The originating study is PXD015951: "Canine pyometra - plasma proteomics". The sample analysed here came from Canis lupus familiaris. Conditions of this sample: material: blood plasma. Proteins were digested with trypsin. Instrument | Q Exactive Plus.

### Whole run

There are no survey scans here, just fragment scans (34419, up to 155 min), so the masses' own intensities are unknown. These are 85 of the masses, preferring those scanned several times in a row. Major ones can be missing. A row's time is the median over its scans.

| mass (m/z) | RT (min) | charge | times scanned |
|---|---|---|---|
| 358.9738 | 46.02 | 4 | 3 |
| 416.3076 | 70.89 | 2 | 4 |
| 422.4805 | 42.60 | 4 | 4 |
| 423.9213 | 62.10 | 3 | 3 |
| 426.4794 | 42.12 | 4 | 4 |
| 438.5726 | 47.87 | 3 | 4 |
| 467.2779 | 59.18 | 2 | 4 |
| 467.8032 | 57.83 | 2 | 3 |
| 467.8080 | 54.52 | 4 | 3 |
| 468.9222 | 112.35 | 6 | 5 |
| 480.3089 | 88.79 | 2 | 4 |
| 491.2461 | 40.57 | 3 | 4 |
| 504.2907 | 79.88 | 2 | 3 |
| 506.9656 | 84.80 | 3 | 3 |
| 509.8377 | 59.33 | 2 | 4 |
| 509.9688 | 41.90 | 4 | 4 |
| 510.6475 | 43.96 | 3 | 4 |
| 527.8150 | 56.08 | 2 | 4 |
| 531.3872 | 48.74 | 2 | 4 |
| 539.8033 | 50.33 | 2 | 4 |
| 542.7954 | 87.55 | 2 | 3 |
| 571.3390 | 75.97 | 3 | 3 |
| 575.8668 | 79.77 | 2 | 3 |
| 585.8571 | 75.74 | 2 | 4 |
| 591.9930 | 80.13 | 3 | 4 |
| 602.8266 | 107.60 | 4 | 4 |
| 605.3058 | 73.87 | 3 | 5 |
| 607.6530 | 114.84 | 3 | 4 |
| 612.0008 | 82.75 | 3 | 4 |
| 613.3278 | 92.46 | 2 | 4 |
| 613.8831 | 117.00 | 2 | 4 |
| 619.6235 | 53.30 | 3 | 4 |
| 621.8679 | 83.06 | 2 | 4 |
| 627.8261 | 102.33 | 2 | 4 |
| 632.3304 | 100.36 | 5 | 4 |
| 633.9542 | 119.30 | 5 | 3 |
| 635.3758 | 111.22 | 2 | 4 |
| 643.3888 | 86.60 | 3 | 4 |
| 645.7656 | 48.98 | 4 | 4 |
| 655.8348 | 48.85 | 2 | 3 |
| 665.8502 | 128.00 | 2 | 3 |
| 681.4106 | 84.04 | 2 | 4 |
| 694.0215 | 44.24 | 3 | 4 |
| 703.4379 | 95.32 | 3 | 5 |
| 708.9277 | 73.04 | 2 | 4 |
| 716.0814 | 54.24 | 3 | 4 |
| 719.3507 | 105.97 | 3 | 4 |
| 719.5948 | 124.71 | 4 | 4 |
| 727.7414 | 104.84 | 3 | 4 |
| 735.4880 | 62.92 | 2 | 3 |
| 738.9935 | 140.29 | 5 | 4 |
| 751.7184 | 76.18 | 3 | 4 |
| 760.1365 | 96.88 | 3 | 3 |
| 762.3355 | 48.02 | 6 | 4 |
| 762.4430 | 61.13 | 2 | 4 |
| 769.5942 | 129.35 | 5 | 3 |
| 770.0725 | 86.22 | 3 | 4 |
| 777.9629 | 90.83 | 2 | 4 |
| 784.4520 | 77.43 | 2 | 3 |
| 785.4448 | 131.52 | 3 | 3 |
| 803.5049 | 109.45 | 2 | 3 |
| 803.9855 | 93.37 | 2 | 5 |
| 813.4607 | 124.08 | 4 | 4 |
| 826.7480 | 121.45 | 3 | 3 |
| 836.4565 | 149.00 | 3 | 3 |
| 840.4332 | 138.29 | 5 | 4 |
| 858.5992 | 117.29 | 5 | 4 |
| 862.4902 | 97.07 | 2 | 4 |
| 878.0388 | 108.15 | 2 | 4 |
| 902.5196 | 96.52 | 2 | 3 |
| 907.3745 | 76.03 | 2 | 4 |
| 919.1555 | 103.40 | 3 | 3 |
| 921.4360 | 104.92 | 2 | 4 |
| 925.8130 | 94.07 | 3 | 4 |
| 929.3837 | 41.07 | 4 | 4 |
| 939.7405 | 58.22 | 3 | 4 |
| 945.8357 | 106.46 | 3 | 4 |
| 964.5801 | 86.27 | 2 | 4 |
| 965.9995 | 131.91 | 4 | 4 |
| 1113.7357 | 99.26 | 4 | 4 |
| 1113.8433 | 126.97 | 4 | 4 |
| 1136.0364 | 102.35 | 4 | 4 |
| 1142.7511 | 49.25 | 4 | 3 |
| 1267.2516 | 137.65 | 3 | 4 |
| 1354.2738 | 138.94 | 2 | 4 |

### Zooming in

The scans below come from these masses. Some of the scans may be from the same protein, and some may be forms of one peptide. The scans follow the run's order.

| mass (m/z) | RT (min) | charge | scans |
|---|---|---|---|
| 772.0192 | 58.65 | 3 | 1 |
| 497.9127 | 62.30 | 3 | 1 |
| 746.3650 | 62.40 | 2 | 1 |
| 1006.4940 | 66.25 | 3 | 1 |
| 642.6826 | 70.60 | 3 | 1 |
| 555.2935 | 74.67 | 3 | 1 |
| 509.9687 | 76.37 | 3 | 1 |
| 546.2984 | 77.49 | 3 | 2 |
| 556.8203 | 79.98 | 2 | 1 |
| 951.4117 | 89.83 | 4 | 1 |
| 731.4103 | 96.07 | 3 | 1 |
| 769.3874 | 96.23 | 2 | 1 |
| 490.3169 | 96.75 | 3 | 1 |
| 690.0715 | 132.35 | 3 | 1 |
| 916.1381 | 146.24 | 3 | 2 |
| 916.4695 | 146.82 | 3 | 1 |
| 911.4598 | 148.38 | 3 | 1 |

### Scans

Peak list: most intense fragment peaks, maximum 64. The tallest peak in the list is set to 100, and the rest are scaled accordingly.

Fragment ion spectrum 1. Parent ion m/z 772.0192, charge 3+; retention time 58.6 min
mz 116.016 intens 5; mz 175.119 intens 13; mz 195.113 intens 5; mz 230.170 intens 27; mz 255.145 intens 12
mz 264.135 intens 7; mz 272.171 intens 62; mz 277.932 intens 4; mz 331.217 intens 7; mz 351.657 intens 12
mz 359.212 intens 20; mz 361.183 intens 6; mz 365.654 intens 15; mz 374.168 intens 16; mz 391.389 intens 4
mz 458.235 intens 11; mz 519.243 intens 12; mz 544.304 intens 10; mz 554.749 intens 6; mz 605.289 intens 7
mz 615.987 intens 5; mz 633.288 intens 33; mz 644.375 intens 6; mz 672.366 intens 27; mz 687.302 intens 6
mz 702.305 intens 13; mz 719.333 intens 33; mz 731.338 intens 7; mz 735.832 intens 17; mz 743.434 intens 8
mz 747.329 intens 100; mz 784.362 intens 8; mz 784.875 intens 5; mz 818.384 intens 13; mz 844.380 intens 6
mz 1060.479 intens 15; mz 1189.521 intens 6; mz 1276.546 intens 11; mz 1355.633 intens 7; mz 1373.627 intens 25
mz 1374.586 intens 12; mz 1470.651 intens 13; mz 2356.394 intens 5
Fragment matches:
mz,ion
175.12,y1+
272.17,y2+
458.24,y4+
731.34,y6+
818.38,y7+
1060.48,y10+
1189.52,y11+
1276.55,y12+
1373.63,y13+
687.30,y13++
1470.65,y14+
735.83,y14++
784.36,y15++
359.21,b1+
519.24,b2+
633.29,b3+
747.33,b4+
844.38,b5+
255.15,y2-NH3+
331.22,a1+
605.29,a3+
719.33,a4+
195.11,int(PP)
230.17,whole tag
Proposed sequence: (tmt)-EC(cam)NNPPPSEGGQSC(cam)IGEPR 99%

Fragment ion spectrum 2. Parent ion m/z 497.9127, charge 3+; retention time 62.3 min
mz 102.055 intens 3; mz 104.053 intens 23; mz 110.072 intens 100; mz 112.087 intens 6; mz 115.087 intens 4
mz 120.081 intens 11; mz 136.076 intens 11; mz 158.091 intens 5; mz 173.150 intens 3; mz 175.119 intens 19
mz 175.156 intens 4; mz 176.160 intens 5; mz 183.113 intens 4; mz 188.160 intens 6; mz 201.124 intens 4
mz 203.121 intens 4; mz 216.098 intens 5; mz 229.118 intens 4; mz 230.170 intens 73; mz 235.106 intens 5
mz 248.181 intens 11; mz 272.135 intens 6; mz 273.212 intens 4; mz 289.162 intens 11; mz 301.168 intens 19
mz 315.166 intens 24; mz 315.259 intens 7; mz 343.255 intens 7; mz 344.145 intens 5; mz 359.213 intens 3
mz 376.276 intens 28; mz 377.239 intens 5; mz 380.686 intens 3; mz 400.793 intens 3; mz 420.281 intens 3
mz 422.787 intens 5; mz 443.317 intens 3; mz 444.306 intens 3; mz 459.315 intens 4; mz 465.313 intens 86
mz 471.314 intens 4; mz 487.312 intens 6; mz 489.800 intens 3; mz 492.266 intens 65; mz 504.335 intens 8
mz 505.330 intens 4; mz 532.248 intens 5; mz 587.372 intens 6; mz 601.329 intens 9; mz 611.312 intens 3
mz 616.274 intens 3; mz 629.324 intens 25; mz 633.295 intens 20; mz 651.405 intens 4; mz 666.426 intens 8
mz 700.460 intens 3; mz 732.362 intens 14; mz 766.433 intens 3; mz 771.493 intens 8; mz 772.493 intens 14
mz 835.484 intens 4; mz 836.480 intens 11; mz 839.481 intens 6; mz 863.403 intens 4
Fragment matches:
mz,ion
175.12,y1+
289.16,y2+
532.25,y4+
633.30,y5+
732.36,y6+
863.40,y7+
377.24,b1+
492.27,b2+
629.32,b3+
315.17,b3++
380.69,b4++
158.09,y1-NH3+
272.14,y2-NH3+
616.27,y5-NH3+
611.31,b3-H2O+
601.33,a3+
183.11,int(VT-H2O)
201.12,int(VT)
216.10,int(TN)
102.06,E immonium
104.05,M immonium
110.07,H immonium
112.09,R-NH3 immonium
120.08,F immonium
230.17,whole tag
Proposed sequence: (tmt)-FDHMVTNENR 99%

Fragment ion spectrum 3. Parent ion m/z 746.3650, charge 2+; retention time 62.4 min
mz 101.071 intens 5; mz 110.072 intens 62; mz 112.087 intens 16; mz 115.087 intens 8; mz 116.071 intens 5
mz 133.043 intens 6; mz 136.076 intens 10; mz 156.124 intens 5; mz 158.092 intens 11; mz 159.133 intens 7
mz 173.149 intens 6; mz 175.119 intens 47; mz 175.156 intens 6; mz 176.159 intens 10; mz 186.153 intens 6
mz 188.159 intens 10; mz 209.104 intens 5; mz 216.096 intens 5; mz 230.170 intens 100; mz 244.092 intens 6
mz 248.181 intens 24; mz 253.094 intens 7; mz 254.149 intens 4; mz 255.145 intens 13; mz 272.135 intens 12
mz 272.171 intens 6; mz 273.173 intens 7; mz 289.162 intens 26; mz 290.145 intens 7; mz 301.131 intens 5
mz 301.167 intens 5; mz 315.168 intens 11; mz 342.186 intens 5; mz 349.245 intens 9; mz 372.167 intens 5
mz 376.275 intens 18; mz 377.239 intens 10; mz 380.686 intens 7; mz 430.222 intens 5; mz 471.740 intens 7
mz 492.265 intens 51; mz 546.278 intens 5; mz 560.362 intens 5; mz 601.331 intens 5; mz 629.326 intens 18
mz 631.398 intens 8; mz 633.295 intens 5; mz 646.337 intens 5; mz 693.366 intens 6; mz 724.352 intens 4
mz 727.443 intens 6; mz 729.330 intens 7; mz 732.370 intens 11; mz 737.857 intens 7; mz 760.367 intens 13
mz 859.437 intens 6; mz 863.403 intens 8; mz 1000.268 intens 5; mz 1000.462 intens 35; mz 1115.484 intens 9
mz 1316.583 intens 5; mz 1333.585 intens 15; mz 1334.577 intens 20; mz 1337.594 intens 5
Same neutral mass as scan 2, at another charge and at about the same time. The peaks in common include that scan's b1+, b2+, b3+, y1+, y2+, y5+, y6+ and y7+.
Fragment matches:
mz,ion
175.12,y1+
289.16,y2+
633.30,y5+
732.37,y6+
863.40,y7+
1000.46,y8+
1115.48,y9+
377.24,b1+
492.27,b2+
629.33,b3+
760.37,b4+
859.44,b5+
430.22,b5++
158.09,y1-NH3+
272.14,y2-NH3+
471.74,b6-H2O++
349.25,a1+
601.33,a3+
737.86,parent-NH3++
216.10,int(TN)
244.09,int(NE)
253.09,int(DH)
315.17,int(VTN)
110.07,H immonium
112.09,R-NH3 immonium
230.17,whole tag
Proposed sequence: (tmt)-FDHMVTNENR 99%

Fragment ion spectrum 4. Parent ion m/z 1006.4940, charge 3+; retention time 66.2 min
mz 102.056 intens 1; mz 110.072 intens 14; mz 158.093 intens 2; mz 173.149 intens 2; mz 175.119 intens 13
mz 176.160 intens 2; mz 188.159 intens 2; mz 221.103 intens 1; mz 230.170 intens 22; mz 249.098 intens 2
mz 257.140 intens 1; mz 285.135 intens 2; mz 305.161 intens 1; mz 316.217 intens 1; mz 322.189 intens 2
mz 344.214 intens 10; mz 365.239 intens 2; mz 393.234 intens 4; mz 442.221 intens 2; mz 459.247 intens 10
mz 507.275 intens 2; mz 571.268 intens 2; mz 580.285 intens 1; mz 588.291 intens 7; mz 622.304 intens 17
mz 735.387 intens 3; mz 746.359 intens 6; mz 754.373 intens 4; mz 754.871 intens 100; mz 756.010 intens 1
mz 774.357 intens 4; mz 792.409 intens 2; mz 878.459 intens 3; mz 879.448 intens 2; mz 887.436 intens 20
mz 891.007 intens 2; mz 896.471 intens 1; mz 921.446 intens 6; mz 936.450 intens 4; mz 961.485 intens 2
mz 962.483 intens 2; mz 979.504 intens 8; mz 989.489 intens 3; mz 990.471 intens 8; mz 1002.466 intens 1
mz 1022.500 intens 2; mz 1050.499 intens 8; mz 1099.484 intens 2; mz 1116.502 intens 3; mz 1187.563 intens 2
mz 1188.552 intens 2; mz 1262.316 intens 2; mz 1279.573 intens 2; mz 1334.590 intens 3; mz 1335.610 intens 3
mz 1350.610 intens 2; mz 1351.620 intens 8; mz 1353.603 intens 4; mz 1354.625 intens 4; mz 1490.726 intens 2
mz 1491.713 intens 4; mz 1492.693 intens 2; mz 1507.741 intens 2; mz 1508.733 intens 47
Fragment matches: no assignments
Proposed sequence: none found

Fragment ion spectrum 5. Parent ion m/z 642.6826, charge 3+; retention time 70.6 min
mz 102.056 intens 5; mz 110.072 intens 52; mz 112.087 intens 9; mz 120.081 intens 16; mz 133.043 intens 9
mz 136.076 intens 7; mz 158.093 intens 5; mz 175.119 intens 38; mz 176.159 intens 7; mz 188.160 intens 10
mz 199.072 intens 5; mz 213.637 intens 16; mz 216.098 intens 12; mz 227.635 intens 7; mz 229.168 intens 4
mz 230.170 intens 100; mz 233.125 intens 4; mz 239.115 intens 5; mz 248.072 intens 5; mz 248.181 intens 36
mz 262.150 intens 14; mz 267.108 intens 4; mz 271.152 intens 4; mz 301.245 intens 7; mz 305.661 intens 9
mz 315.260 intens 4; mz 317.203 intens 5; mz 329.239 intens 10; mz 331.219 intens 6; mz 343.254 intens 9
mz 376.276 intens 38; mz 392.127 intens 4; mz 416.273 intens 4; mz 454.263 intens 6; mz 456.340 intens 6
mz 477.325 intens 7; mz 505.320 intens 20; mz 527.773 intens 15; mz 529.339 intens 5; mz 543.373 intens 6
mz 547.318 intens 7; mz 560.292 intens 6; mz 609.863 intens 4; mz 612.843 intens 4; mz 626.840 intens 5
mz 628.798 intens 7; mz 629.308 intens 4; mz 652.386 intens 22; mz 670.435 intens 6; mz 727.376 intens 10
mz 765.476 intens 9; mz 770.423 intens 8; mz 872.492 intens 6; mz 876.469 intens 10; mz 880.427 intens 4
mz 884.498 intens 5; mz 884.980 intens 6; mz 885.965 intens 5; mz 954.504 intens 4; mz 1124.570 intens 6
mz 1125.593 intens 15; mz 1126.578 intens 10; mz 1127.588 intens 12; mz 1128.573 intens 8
Fragment matches:
mz,ion
175.12,y1+
727.38,y7+
527.77,y10++
628.80,y12++
343.25,b1+
456.34,b2+
670.44,b4+
872.49,b6+
770.42,b13++
876.47,b15++
158.09,y1-NH3+
315.26,a1+
112.09,R-NH3 immonium
230.17,whole tag
Proposed sequence: (tmt)-LLVDSDGNRPSGVPDR 40%

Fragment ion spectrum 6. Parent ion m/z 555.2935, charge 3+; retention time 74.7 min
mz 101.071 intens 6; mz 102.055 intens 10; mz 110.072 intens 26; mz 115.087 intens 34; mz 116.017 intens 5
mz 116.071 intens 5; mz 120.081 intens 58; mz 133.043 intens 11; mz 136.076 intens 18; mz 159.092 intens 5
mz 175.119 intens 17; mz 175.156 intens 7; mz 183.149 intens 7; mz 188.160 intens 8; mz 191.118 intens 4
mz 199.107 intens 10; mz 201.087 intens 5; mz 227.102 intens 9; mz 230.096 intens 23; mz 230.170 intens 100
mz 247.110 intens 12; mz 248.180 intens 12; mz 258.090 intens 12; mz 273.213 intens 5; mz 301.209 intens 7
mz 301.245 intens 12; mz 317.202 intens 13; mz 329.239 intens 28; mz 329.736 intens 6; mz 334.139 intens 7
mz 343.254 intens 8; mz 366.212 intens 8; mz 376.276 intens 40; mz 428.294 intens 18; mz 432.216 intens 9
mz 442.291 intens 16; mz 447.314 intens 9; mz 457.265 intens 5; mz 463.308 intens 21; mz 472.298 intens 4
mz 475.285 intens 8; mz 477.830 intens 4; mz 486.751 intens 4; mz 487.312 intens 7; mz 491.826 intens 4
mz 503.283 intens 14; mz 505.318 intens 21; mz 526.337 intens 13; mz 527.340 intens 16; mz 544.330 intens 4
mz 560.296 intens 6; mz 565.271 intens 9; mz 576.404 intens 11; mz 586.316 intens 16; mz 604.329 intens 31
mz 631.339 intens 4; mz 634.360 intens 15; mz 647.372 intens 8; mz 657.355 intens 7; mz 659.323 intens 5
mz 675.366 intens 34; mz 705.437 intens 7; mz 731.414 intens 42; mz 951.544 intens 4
Fragment matches:
mz,ion
376.28,y1+
505.32,y2+
634.36,y3+
731.41,y4+
366.21,y4++
317.20,b1+
503.28,b2+
604.33,b3+
675.37,b4+
487.31,y2-H2O+
586.32,b3-H2O+
657.36,b4-H2O+
475.29,a2+
647.37,a4+
102.06,E immonium
133.04,C(cam) immonium
159.09,W immonium
230.17,whole tag
Proposed sequence: (tmt)-SWTAPC(cam)PEEK(tmt) isolated at M+1 99%

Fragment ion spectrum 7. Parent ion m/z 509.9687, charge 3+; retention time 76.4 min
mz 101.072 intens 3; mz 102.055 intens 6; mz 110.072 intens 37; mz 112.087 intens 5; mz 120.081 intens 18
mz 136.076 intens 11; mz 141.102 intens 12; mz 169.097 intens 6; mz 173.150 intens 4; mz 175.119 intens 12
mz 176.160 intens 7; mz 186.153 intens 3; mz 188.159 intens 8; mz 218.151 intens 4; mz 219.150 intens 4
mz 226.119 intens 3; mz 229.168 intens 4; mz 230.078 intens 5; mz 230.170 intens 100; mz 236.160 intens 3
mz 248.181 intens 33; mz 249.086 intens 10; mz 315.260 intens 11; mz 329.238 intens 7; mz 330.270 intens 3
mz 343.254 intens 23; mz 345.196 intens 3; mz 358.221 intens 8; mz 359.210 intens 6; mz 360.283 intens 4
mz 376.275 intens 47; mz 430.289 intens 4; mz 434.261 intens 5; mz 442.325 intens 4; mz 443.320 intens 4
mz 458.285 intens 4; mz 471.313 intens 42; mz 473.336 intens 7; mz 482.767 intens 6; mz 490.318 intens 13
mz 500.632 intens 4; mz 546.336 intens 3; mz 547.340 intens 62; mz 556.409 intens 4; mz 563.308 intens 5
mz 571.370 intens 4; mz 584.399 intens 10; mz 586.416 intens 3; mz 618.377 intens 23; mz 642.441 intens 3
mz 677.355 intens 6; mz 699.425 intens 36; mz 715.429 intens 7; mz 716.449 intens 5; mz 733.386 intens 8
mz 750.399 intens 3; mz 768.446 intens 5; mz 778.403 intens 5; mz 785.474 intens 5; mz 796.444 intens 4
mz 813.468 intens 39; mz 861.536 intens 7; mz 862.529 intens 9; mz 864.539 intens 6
Fragment matches:
mz,ion
376.28,y1+
490.32,y2+
547.34,y3+
618.38,y4+
715.43,y5+
358.22,y5++
343.25,b1+
471.31,b2+
584.40,b3+
699.43,b4+
813.47,b5+
796.44,b5-NH3+
315.26,a1+
443.32,a2+
785.47,a5+
141.10,int(PA-CO)
169.10,int(PA)
226.12,int(PAG)
230.08,int(DN)
101.07,Q immonium
230.17,whole tag
Proposed sequence: (tmt)-LQLDNPAGNK(tmt) 99%

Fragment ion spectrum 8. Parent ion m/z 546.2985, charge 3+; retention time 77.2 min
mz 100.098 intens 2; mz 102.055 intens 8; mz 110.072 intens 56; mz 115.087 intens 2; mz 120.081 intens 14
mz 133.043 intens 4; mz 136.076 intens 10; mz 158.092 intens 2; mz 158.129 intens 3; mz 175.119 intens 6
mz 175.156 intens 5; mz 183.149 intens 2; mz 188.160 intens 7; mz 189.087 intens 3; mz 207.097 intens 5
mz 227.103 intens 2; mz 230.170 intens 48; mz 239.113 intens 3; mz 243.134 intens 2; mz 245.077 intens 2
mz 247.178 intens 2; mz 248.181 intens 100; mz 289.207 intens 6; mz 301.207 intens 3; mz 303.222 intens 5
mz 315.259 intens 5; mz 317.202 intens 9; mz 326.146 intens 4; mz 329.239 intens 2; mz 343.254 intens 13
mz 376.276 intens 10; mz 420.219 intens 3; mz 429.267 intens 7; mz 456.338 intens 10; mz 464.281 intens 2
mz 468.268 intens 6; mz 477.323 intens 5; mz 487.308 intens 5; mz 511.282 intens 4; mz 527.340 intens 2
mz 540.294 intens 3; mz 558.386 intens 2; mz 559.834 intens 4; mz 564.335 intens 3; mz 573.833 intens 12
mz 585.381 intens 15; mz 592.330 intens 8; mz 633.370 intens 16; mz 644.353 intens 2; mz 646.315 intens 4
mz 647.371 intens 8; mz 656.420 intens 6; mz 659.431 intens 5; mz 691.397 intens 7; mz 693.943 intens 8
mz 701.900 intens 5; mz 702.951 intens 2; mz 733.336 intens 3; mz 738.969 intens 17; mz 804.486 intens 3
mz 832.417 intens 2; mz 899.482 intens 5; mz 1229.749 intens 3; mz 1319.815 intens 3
Fragment matches:
mz,ion
175.12,y1+
420.22,y4+
646.32,y6+
832.42,y8+
301.21,b1+
429.27,b2+
592.33,b3+
691.40,b4+
804.49,b5+
158.09,y1-NH3+
564.34,a3+
540.29,parent-NH3+++
102.06,E immonium
136.08,Y immonium
230.17,whole tag
Proposed sequence: (tmt)-AQYVLVSPEASSR isolated at M+1 75%

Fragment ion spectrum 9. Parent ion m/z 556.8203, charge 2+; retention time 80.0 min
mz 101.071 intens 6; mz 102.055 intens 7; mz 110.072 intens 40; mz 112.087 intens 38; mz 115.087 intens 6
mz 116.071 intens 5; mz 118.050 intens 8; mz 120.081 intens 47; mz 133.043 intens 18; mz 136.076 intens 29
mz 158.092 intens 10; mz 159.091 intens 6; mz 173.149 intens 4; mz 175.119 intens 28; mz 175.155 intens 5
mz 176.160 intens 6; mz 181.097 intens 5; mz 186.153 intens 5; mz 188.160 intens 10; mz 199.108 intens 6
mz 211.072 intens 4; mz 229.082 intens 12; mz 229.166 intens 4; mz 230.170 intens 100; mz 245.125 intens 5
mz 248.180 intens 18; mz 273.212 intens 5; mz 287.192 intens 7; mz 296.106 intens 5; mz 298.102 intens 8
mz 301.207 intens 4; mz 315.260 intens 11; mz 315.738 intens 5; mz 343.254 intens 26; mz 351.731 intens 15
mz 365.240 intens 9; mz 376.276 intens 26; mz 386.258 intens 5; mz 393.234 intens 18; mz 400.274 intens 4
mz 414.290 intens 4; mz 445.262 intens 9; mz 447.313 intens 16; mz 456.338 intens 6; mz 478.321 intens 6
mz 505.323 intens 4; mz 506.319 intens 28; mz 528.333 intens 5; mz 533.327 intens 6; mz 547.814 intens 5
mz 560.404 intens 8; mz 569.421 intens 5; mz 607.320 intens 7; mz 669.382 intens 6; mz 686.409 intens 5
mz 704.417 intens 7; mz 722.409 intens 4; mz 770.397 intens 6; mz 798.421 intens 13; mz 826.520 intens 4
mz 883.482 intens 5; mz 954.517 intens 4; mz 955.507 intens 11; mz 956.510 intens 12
Fragment matches:
mz,ion
175.12,y1+
607.32,y5+
343.25,b1+
506.32,b2+
704.42,b4+
158.09,y1-NH3+
245.13,y2-NH3+
686.41,b4-H2O+
315.26,a1+
478.32,a2+
547.81,parent-H2O++
112.09,R-NH3 immonium
120.08,F immonium
136.08,Y immonium
230.17,whole tag
Proposed sequence: (tmt)-LYPTFSR 90%

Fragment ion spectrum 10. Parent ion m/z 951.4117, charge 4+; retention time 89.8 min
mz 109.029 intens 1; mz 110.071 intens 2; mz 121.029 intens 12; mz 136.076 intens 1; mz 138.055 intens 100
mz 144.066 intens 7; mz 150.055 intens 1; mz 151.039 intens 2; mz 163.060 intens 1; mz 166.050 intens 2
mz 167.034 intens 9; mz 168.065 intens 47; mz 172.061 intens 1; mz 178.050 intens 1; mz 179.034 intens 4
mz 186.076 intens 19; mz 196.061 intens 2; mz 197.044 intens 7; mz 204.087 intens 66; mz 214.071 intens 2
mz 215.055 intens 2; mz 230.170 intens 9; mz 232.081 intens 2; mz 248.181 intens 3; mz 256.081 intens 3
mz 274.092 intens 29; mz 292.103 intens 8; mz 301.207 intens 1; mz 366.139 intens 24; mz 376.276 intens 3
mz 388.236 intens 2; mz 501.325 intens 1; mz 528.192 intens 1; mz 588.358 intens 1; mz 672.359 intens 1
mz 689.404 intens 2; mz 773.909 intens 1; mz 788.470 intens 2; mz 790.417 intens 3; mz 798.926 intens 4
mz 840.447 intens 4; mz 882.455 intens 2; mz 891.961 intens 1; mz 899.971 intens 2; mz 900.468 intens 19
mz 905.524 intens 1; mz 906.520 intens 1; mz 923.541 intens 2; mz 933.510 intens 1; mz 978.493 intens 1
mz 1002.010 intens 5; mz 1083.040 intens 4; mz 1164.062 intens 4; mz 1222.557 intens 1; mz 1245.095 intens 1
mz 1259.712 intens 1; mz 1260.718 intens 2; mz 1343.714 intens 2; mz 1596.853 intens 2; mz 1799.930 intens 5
Fragment matches: no assignments
Proposed sequence: no reliable match

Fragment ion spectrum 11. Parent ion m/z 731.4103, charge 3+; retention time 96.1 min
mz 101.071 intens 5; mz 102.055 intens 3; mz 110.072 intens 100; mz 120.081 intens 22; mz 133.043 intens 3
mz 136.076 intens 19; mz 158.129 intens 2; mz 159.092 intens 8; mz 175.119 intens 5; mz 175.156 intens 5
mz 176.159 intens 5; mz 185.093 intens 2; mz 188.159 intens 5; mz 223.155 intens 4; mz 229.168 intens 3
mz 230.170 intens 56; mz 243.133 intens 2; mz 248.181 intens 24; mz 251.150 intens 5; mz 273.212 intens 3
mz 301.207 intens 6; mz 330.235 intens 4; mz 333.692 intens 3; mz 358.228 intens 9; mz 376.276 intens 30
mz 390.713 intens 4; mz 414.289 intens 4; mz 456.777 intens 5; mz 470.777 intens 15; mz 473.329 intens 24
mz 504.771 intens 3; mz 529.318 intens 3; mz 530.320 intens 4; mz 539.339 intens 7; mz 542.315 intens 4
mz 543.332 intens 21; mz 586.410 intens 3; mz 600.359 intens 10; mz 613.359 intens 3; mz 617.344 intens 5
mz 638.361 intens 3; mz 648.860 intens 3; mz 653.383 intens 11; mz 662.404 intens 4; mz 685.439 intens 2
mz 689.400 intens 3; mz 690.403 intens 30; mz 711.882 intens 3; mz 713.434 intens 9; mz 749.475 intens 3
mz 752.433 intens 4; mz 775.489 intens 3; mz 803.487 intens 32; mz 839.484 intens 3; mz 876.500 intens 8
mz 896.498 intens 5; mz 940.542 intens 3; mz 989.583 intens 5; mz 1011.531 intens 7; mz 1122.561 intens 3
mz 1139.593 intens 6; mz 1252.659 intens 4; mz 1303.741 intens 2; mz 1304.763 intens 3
Fragment matches:
mz,ion
376.28,y1+
539.34,y2+
653.38,y3+
839.48,y5+
896.50,y6+
1011.53,y7+
1139.59,y8+
1252.66,y9+
301.21,b1+
414.29,b2+
543.33,b3+
690.40,b4+
803.49,b5+
940.54,b6+
470.78,b6++
648.86,b9++
1122.56,y8-NH3+
711.88,b11-H2O++
273.21,a1+
662.40,a4+
775.49,a5+
223.16,int(LH-CO)
243.13,int(LE)
251.15,int(LH)
101.07,Q immonium
102.06,E immonium
110.07,H immonium
120.08,F immonium
136.08,Y immonium
230.17,whole tag
Proposed sequence: (tmt)-ALEFLHLQDGSVNYK(tmt) 99%
Probably mixed in: (tmt)-QLELYLPK(tmt) (2+, m/z 731.46): y2+ 473.33, y3+ 586.41, b3+ 600.36, b4+ 713.43, y4+ 749.48, b5+ 876.50, b6+ 989.58

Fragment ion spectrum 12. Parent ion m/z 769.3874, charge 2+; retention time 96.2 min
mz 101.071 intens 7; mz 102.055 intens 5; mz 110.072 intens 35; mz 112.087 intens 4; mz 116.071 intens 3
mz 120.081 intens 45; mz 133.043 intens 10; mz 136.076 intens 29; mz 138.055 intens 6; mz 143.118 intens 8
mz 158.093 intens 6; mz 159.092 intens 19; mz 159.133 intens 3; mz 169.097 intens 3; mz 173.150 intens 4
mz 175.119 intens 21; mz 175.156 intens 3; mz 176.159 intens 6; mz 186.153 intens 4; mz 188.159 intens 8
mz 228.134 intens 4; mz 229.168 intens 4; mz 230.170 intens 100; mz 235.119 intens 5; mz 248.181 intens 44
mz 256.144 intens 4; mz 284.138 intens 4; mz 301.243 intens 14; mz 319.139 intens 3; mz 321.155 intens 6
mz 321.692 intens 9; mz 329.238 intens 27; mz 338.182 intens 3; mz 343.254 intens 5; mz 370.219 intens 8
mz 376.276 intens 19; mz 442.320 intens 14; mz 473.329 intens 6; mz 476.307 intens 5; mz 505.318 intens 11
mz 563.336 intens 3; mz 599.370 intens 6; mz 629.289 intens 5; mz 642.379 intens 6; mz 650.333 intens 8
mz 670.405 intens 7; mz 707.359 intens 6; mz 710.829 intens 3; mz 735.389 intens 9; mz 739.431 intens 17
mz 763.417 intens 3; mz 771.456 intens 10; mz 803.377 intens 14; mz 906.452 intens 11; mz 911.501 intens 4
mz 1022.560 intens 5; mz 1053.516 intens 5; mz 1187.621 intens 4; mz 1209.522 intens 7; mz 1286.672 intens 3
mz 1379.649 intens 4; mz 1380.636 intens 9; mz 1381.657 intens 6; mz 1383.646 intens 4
Fragment matches:
mz,ion
175.12,y1+
338.18,y2+
803.38,y6+
1209.52,y10+
329.24,b1+
476.31,b2+
563.34,b3+
735.39,b5+
906.45,b7+
1053.52,b8+
158.09,y1-NH3+
321.16,y2-NH3+
301.24,a1+
319.14,int(GNF)
112.09,R-NH3 immonium
120.08,F immonium
136.08,Y immonium
230.17,whole tag
Proposed sequence: (tmt)-VFSGDGNFFYR 99%
Probably mixed in: (tmt)-LGAQATWTEVPWPHEK(tmt) (3+, m/z 770.09): y1+ 376.28, y2+ 505.32, b4+ 599.37, y3+ 642.38, b5+ 670.41, y4+ 739.43, b6+ 771.46, y6+ 1022.56, b9+ 1187.62

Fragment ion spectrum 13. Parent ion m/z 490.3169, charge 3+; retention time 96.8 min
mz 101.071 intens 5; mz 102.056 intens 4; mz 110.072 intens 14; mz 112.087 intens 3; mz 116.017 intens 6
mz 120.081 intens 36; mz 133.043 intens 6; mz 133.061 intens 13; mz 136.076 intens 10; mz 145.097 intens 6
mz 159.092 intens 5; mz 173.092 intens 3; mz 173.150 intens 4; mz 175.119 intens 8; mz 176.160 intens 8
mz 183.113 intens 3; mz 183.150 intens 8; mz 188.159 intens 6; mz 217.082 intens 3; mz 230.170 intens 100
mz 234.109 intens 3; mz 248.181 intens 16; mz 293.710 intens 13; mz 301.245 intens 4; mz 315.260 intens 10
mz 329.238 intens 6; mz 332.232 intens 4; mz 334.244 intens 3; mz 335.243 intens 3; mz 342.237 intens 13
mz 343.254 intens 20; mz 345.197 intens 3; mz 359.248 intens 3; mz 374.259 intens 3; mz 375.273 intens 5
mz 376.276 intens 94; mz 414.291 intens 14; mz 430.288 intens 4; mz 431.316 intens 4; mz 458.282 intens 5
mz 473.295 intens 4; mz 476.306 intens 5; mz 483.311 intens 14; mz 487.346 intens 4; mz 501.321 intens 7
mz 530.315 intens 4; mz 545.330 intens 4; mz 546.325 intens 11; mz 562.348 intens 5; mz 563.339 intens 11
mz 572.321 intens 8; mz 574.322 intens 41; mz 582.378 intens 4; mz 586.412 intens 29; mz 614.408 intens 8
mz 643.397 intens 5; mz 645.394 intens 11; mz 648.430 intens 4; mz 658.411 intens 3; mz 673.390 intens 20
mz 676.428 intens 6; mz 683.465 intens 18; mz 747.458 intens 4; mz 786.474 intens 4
Fragment matches:
mz,ion
376.28,y1+
586.41,y3+
293.71,y3++
683.47,y4+
342.24,y4++
343.25,b1+
414.29,b2+
574.32,b3+
673.39,b4+
786.47,b5+
359.25,y1-NH3+
315.26,a1+
546.33,a3+
645.39,a4+
133.04,C(cam) immonium
230.17,whole tag
Proposed sequence: (tmt)-IAC(cam)VLPPLK(tmt) 99%

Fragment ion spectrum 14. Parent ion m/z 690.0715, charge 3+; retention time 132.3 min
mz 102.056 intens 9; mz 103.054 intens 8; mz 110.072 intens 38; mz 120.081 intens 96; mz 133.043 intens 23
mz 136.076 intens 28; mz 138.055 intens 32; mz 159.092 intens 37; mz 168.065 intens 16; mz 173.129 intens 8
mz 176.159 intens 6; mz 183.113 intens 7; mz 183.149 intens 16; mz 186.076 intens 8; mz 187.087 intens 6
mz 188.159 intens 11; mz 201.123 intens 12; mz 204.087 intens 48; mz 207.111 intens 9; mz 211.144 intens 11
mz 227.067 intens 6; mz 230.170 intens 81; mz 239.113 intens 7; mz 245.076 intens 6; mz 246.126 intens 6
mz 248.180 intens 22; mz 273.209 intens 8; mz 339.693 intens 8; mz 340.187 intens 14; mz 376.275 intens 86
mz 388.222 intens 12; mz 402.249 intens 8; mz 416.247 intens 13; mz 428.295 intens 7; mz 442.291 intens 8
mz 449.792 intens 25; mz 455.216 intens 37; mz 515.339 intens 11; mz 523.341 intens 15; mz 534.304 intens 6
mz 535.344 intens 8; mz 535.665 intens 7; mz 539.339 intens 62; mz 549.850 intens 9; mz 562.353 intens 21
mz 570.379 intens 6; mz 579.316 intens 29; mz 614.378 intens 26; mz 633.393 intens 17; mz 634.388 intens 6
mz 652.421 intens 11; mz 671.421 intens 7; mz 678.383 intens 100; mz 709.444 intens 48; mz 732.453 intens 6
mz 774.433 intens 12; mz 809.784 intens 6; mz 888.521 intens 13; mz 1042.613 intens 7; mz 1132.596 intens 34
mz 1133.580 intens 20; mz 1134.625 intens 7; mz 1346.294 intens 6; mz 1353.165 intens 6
Fragment matches:
mz,ion
376.28,y1+
539.34,y2+
652.42,y3+
709.44,y4+
416.25,b1+
579.32,b2+
678.38,b3+
888.52,b5+
1132.60,b7+
340.19,int(PIE)
455.22,int(PIED)
102.06,E immonium
136.08,Y immonium
159.09,W immonium
230.17,whole tag
Proposed sequence: (tmt)-WYVPIEDLLGIYK(tmt) isolated at M+1 99%

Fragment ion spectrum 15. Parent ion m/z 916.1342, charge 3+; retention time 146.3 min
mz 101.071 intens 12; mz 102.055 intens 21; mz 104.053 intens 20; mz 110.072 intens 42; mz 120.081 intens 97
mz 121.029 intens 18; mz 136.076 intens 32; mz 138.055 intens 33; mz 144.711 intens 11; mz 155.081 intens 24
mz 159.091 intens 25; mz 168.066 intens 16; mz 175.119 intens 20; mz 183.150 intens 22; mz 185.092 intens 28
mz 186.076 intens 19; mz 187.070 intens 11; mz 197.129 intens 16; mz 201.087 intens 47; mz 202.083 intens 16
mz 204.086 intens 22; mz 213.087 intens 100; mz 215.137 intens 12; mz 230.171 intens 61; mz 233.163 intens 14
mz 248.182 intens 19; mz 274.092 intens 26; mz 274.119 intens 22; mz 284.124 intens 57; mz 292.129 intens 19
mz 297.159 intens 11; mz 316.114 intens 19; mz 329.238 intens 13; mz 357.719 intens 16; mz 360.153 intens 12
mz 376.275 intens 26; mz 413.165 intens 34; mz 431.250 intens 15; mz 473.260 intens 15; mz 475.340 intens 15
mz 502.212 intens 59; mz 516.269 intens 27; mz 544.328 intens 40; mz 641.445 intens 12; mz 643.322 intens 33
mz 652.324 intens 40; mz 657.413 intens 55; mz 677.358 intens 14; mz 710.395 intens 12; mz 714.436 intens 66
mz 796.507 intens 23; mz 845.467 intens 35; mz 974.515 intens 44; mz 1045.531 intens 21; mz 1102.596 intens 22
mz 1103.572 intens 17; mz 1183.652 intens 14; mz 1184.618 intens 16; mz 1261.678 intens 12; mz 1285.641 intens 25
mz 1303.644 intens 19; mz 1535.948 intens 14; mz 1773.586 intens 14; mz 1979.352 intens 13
Fragment matches:
mz,ion
431.25,b2+
544.33,b3+
657.41,b4+
714.44,b5+
845.47,b6+
974.52,b7+
1102.60,b9+
1303.64,b11+
201.09,y2-H2O+
1285.64,b11-H2O+
274.12,int(FSG-H2O)
292.13,int(FSG)
316.11,int(DAE)
102.06,E immonium
104.05,M immonium
120.08,F immonium
230.17,whole tag
Proposed sequence: (tmt)-NSLLGMEGANSIFSGFLLFP(ox)DAEA isolated at M+1 90%

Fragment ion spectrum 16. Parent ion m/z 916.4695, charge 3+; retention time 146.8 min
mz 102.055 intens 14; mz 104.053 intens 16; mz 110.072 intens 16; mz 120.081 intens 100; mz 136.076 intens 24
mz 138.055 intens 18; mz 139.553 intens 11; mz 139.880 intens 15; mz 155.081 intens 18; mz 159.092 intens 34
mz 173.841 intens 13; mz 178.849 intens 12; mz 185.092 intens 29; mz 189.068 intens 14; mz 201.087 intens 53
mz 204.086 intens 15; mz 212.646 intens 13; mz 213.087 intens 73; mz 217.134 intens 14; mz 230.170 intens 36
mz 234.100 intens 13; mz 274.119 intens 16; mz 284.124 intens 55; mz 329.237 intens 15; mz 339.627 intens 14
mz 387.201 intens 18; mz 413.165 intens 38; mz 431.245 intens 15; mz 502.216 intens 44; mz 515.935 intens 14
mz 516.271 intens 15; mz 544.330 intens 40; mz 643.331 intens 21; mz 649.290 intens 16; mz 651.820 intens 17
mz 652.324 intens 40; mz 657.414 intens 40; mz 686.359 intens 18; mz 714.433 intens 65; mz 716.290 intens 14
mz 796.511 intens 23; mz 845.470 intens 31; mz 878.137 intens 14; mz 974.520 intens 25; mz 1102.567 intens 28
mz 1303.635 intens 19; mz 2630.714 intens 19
Fragment matches:
mz,ion
431.25,b2+
544.33,b3+
657.41,b4+
714.43,b5+
845.47,b6+
974.52,b7+
1102.57,b9+
1303.64,b11+
201.09,y2-H2O+
102.06,E immonium
104.05,M immonium
120.08,F immonium
230.17,whole tag
Proposed sequence: (tmt)-NSLLGMEGANSIFSGFLLFP(ox)DAEA isolated at M+2 90%

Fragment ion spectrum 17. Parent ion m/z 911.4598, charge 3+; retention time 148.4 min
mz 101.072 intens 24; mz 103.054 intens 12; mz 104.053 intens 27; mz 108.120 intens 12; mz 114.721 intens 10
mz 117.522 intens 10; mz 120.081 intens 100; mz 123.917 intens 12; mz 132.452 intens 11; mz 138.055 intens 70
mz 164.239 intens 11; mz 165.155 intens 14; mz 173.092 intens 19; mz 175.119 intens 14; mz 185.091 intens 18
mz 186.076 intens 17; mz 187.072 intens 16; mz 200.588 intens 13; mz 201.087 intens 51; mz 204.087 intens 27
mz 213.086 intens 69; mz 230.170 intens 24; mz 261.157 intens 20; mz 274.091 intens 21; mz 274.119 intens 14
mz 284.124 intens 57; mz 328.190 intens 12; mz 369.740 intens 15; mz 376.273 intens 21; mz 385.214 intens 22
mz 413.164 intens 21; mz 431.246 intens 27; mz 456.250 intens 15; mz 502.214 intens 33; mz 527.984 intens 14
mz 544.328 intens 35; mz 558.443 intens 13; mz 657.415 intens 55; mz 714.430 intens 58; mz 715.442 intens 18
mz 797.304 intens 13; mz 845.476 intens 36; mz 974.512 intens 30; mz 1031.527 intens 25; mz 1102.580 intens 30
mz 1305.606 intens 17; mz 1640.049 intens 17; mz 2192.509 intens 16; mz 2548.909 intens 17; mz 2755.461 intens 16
Fragment matches:
mz,ion
502.21,y5+
431.25,b2+
544.33,b3+
657.42,b4+
714.43,b5+
845.48,b6+
974.51,b7+
1031.53,b8+
1102.58,b9+
201.09,y2-H2O+
284.12,int(PDA)
413.16,int(PDAE)
104.05,M immonium
120.08,F immonium
230.17,whole tag
Proposed sequence: (tmt)-NSLLGMEGAN(deam)SIFSGFLLFPDAEA isolated at M+2 80%; alternatively (tmt)-NSLLGMEGANSIFSGFLLFPDAEA isolated at M+3 10%
A deamidated peptide is hard to tell from a heavier isotope of the unmodified one.

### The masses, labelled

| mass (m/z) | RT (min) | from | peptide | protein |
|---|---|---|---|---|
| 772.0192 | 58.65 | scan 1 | (tmt)-EC(cam)NNPPPSEGGQSC(cam)IGEPR | Complement component C7 (A0A8P0T2K7) |
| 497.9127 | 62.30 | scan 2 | (tmt)-FDHMVTNENR | C1q domain-containing protein (A0A8C0PTK5) |
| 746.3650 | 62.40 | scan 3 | (tmt)-FDHMVTNENR | C1q domain-containing protein (A0A8C0PTK5) |
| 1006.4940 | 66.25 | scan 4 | unknown | - |
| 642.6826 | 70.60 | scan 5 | (tmt)-LLVDSDGNRPSGVPDR (only a guess) | - |
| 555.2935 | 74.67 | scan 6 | (tmt)-SWTAPC(cam)PEEK(tmt) isolated at M+1 | GPLD1 |
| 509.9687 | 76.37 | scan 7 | (tmt)-LQLDNPAGNK(tmt) | Complement component C7 (A0A8P0T2K7) |
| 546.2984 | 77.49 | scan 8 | (tmt)-AQYVLVSPEASSR isolated at M+1 (uncertain) | GPLD1, if the peptide is right |
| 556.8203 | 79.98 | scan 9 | (tmt)-LYPTFSR | GPLD1 |
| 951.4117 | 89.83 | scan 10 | unknown | - |
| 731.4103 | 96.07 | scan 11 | (tmt)-ALEFLHLQDGSVNYK(tmt) | GPLD1 |
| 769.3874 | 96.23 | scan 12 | (tmt)-VFSGDGNFFYR | Complement component C7 (A0A8P0T2K7) |
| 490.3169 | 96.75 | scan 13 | (tmt)-IAC(cam)VLPPLK(tmt) | Complement component C7 (A0A8P0T2K7) |
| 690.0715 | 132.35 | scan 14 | (tmt)-WYVPIEDLLGIYK(tmt) isolated at M+1 | GPLD1 |
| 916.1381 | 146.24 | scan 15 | (tmt)-NSLLGMEGANSIFSGFLLFP(ox)DAEA isolated at M+1 | C1q domain-containing protein (A0A8C0PTK5) |
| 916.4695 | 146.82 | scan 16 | (tmt)-NSLLGMEGANSIFSGFLLFP(ox)DAEA isolated at M+2 | C1q domain-containing protein (A0A8C0PTK5) |
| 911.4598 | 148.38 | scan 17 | (tmt)-NSLLGMEGAN(deam)SIFSGFLLFPDAEA isolated at M+2 (uncertain) | C1q domain-containing protein (A0A8C0PTK5) |

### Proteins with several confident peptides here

- Scans 1, 7, 12 and 13: 4 peptides of Complement component C7 (C7, A0A8P0T2K7). These scans cover residues 168-178, 392-401, 523-541 and 630-638 of its 863 residues.
- Scans 2, 3, 15, 16 and 17: 2 peptides of C1q domain-containing protein (A0A8C0PTK5). These scans cover residues 139-148 and 227-250 of its 250 residues.
- Scans 6, 9, 11 and 14: 4 peptides of Phosphatidylinositol-glycan-specific phospholipase D (GPLD1, A0A8P0PCS1). These scans cover residues 39-53, 185-197, 231-237 and 779-788 of its 842 residues. Scan 8 may belong here too.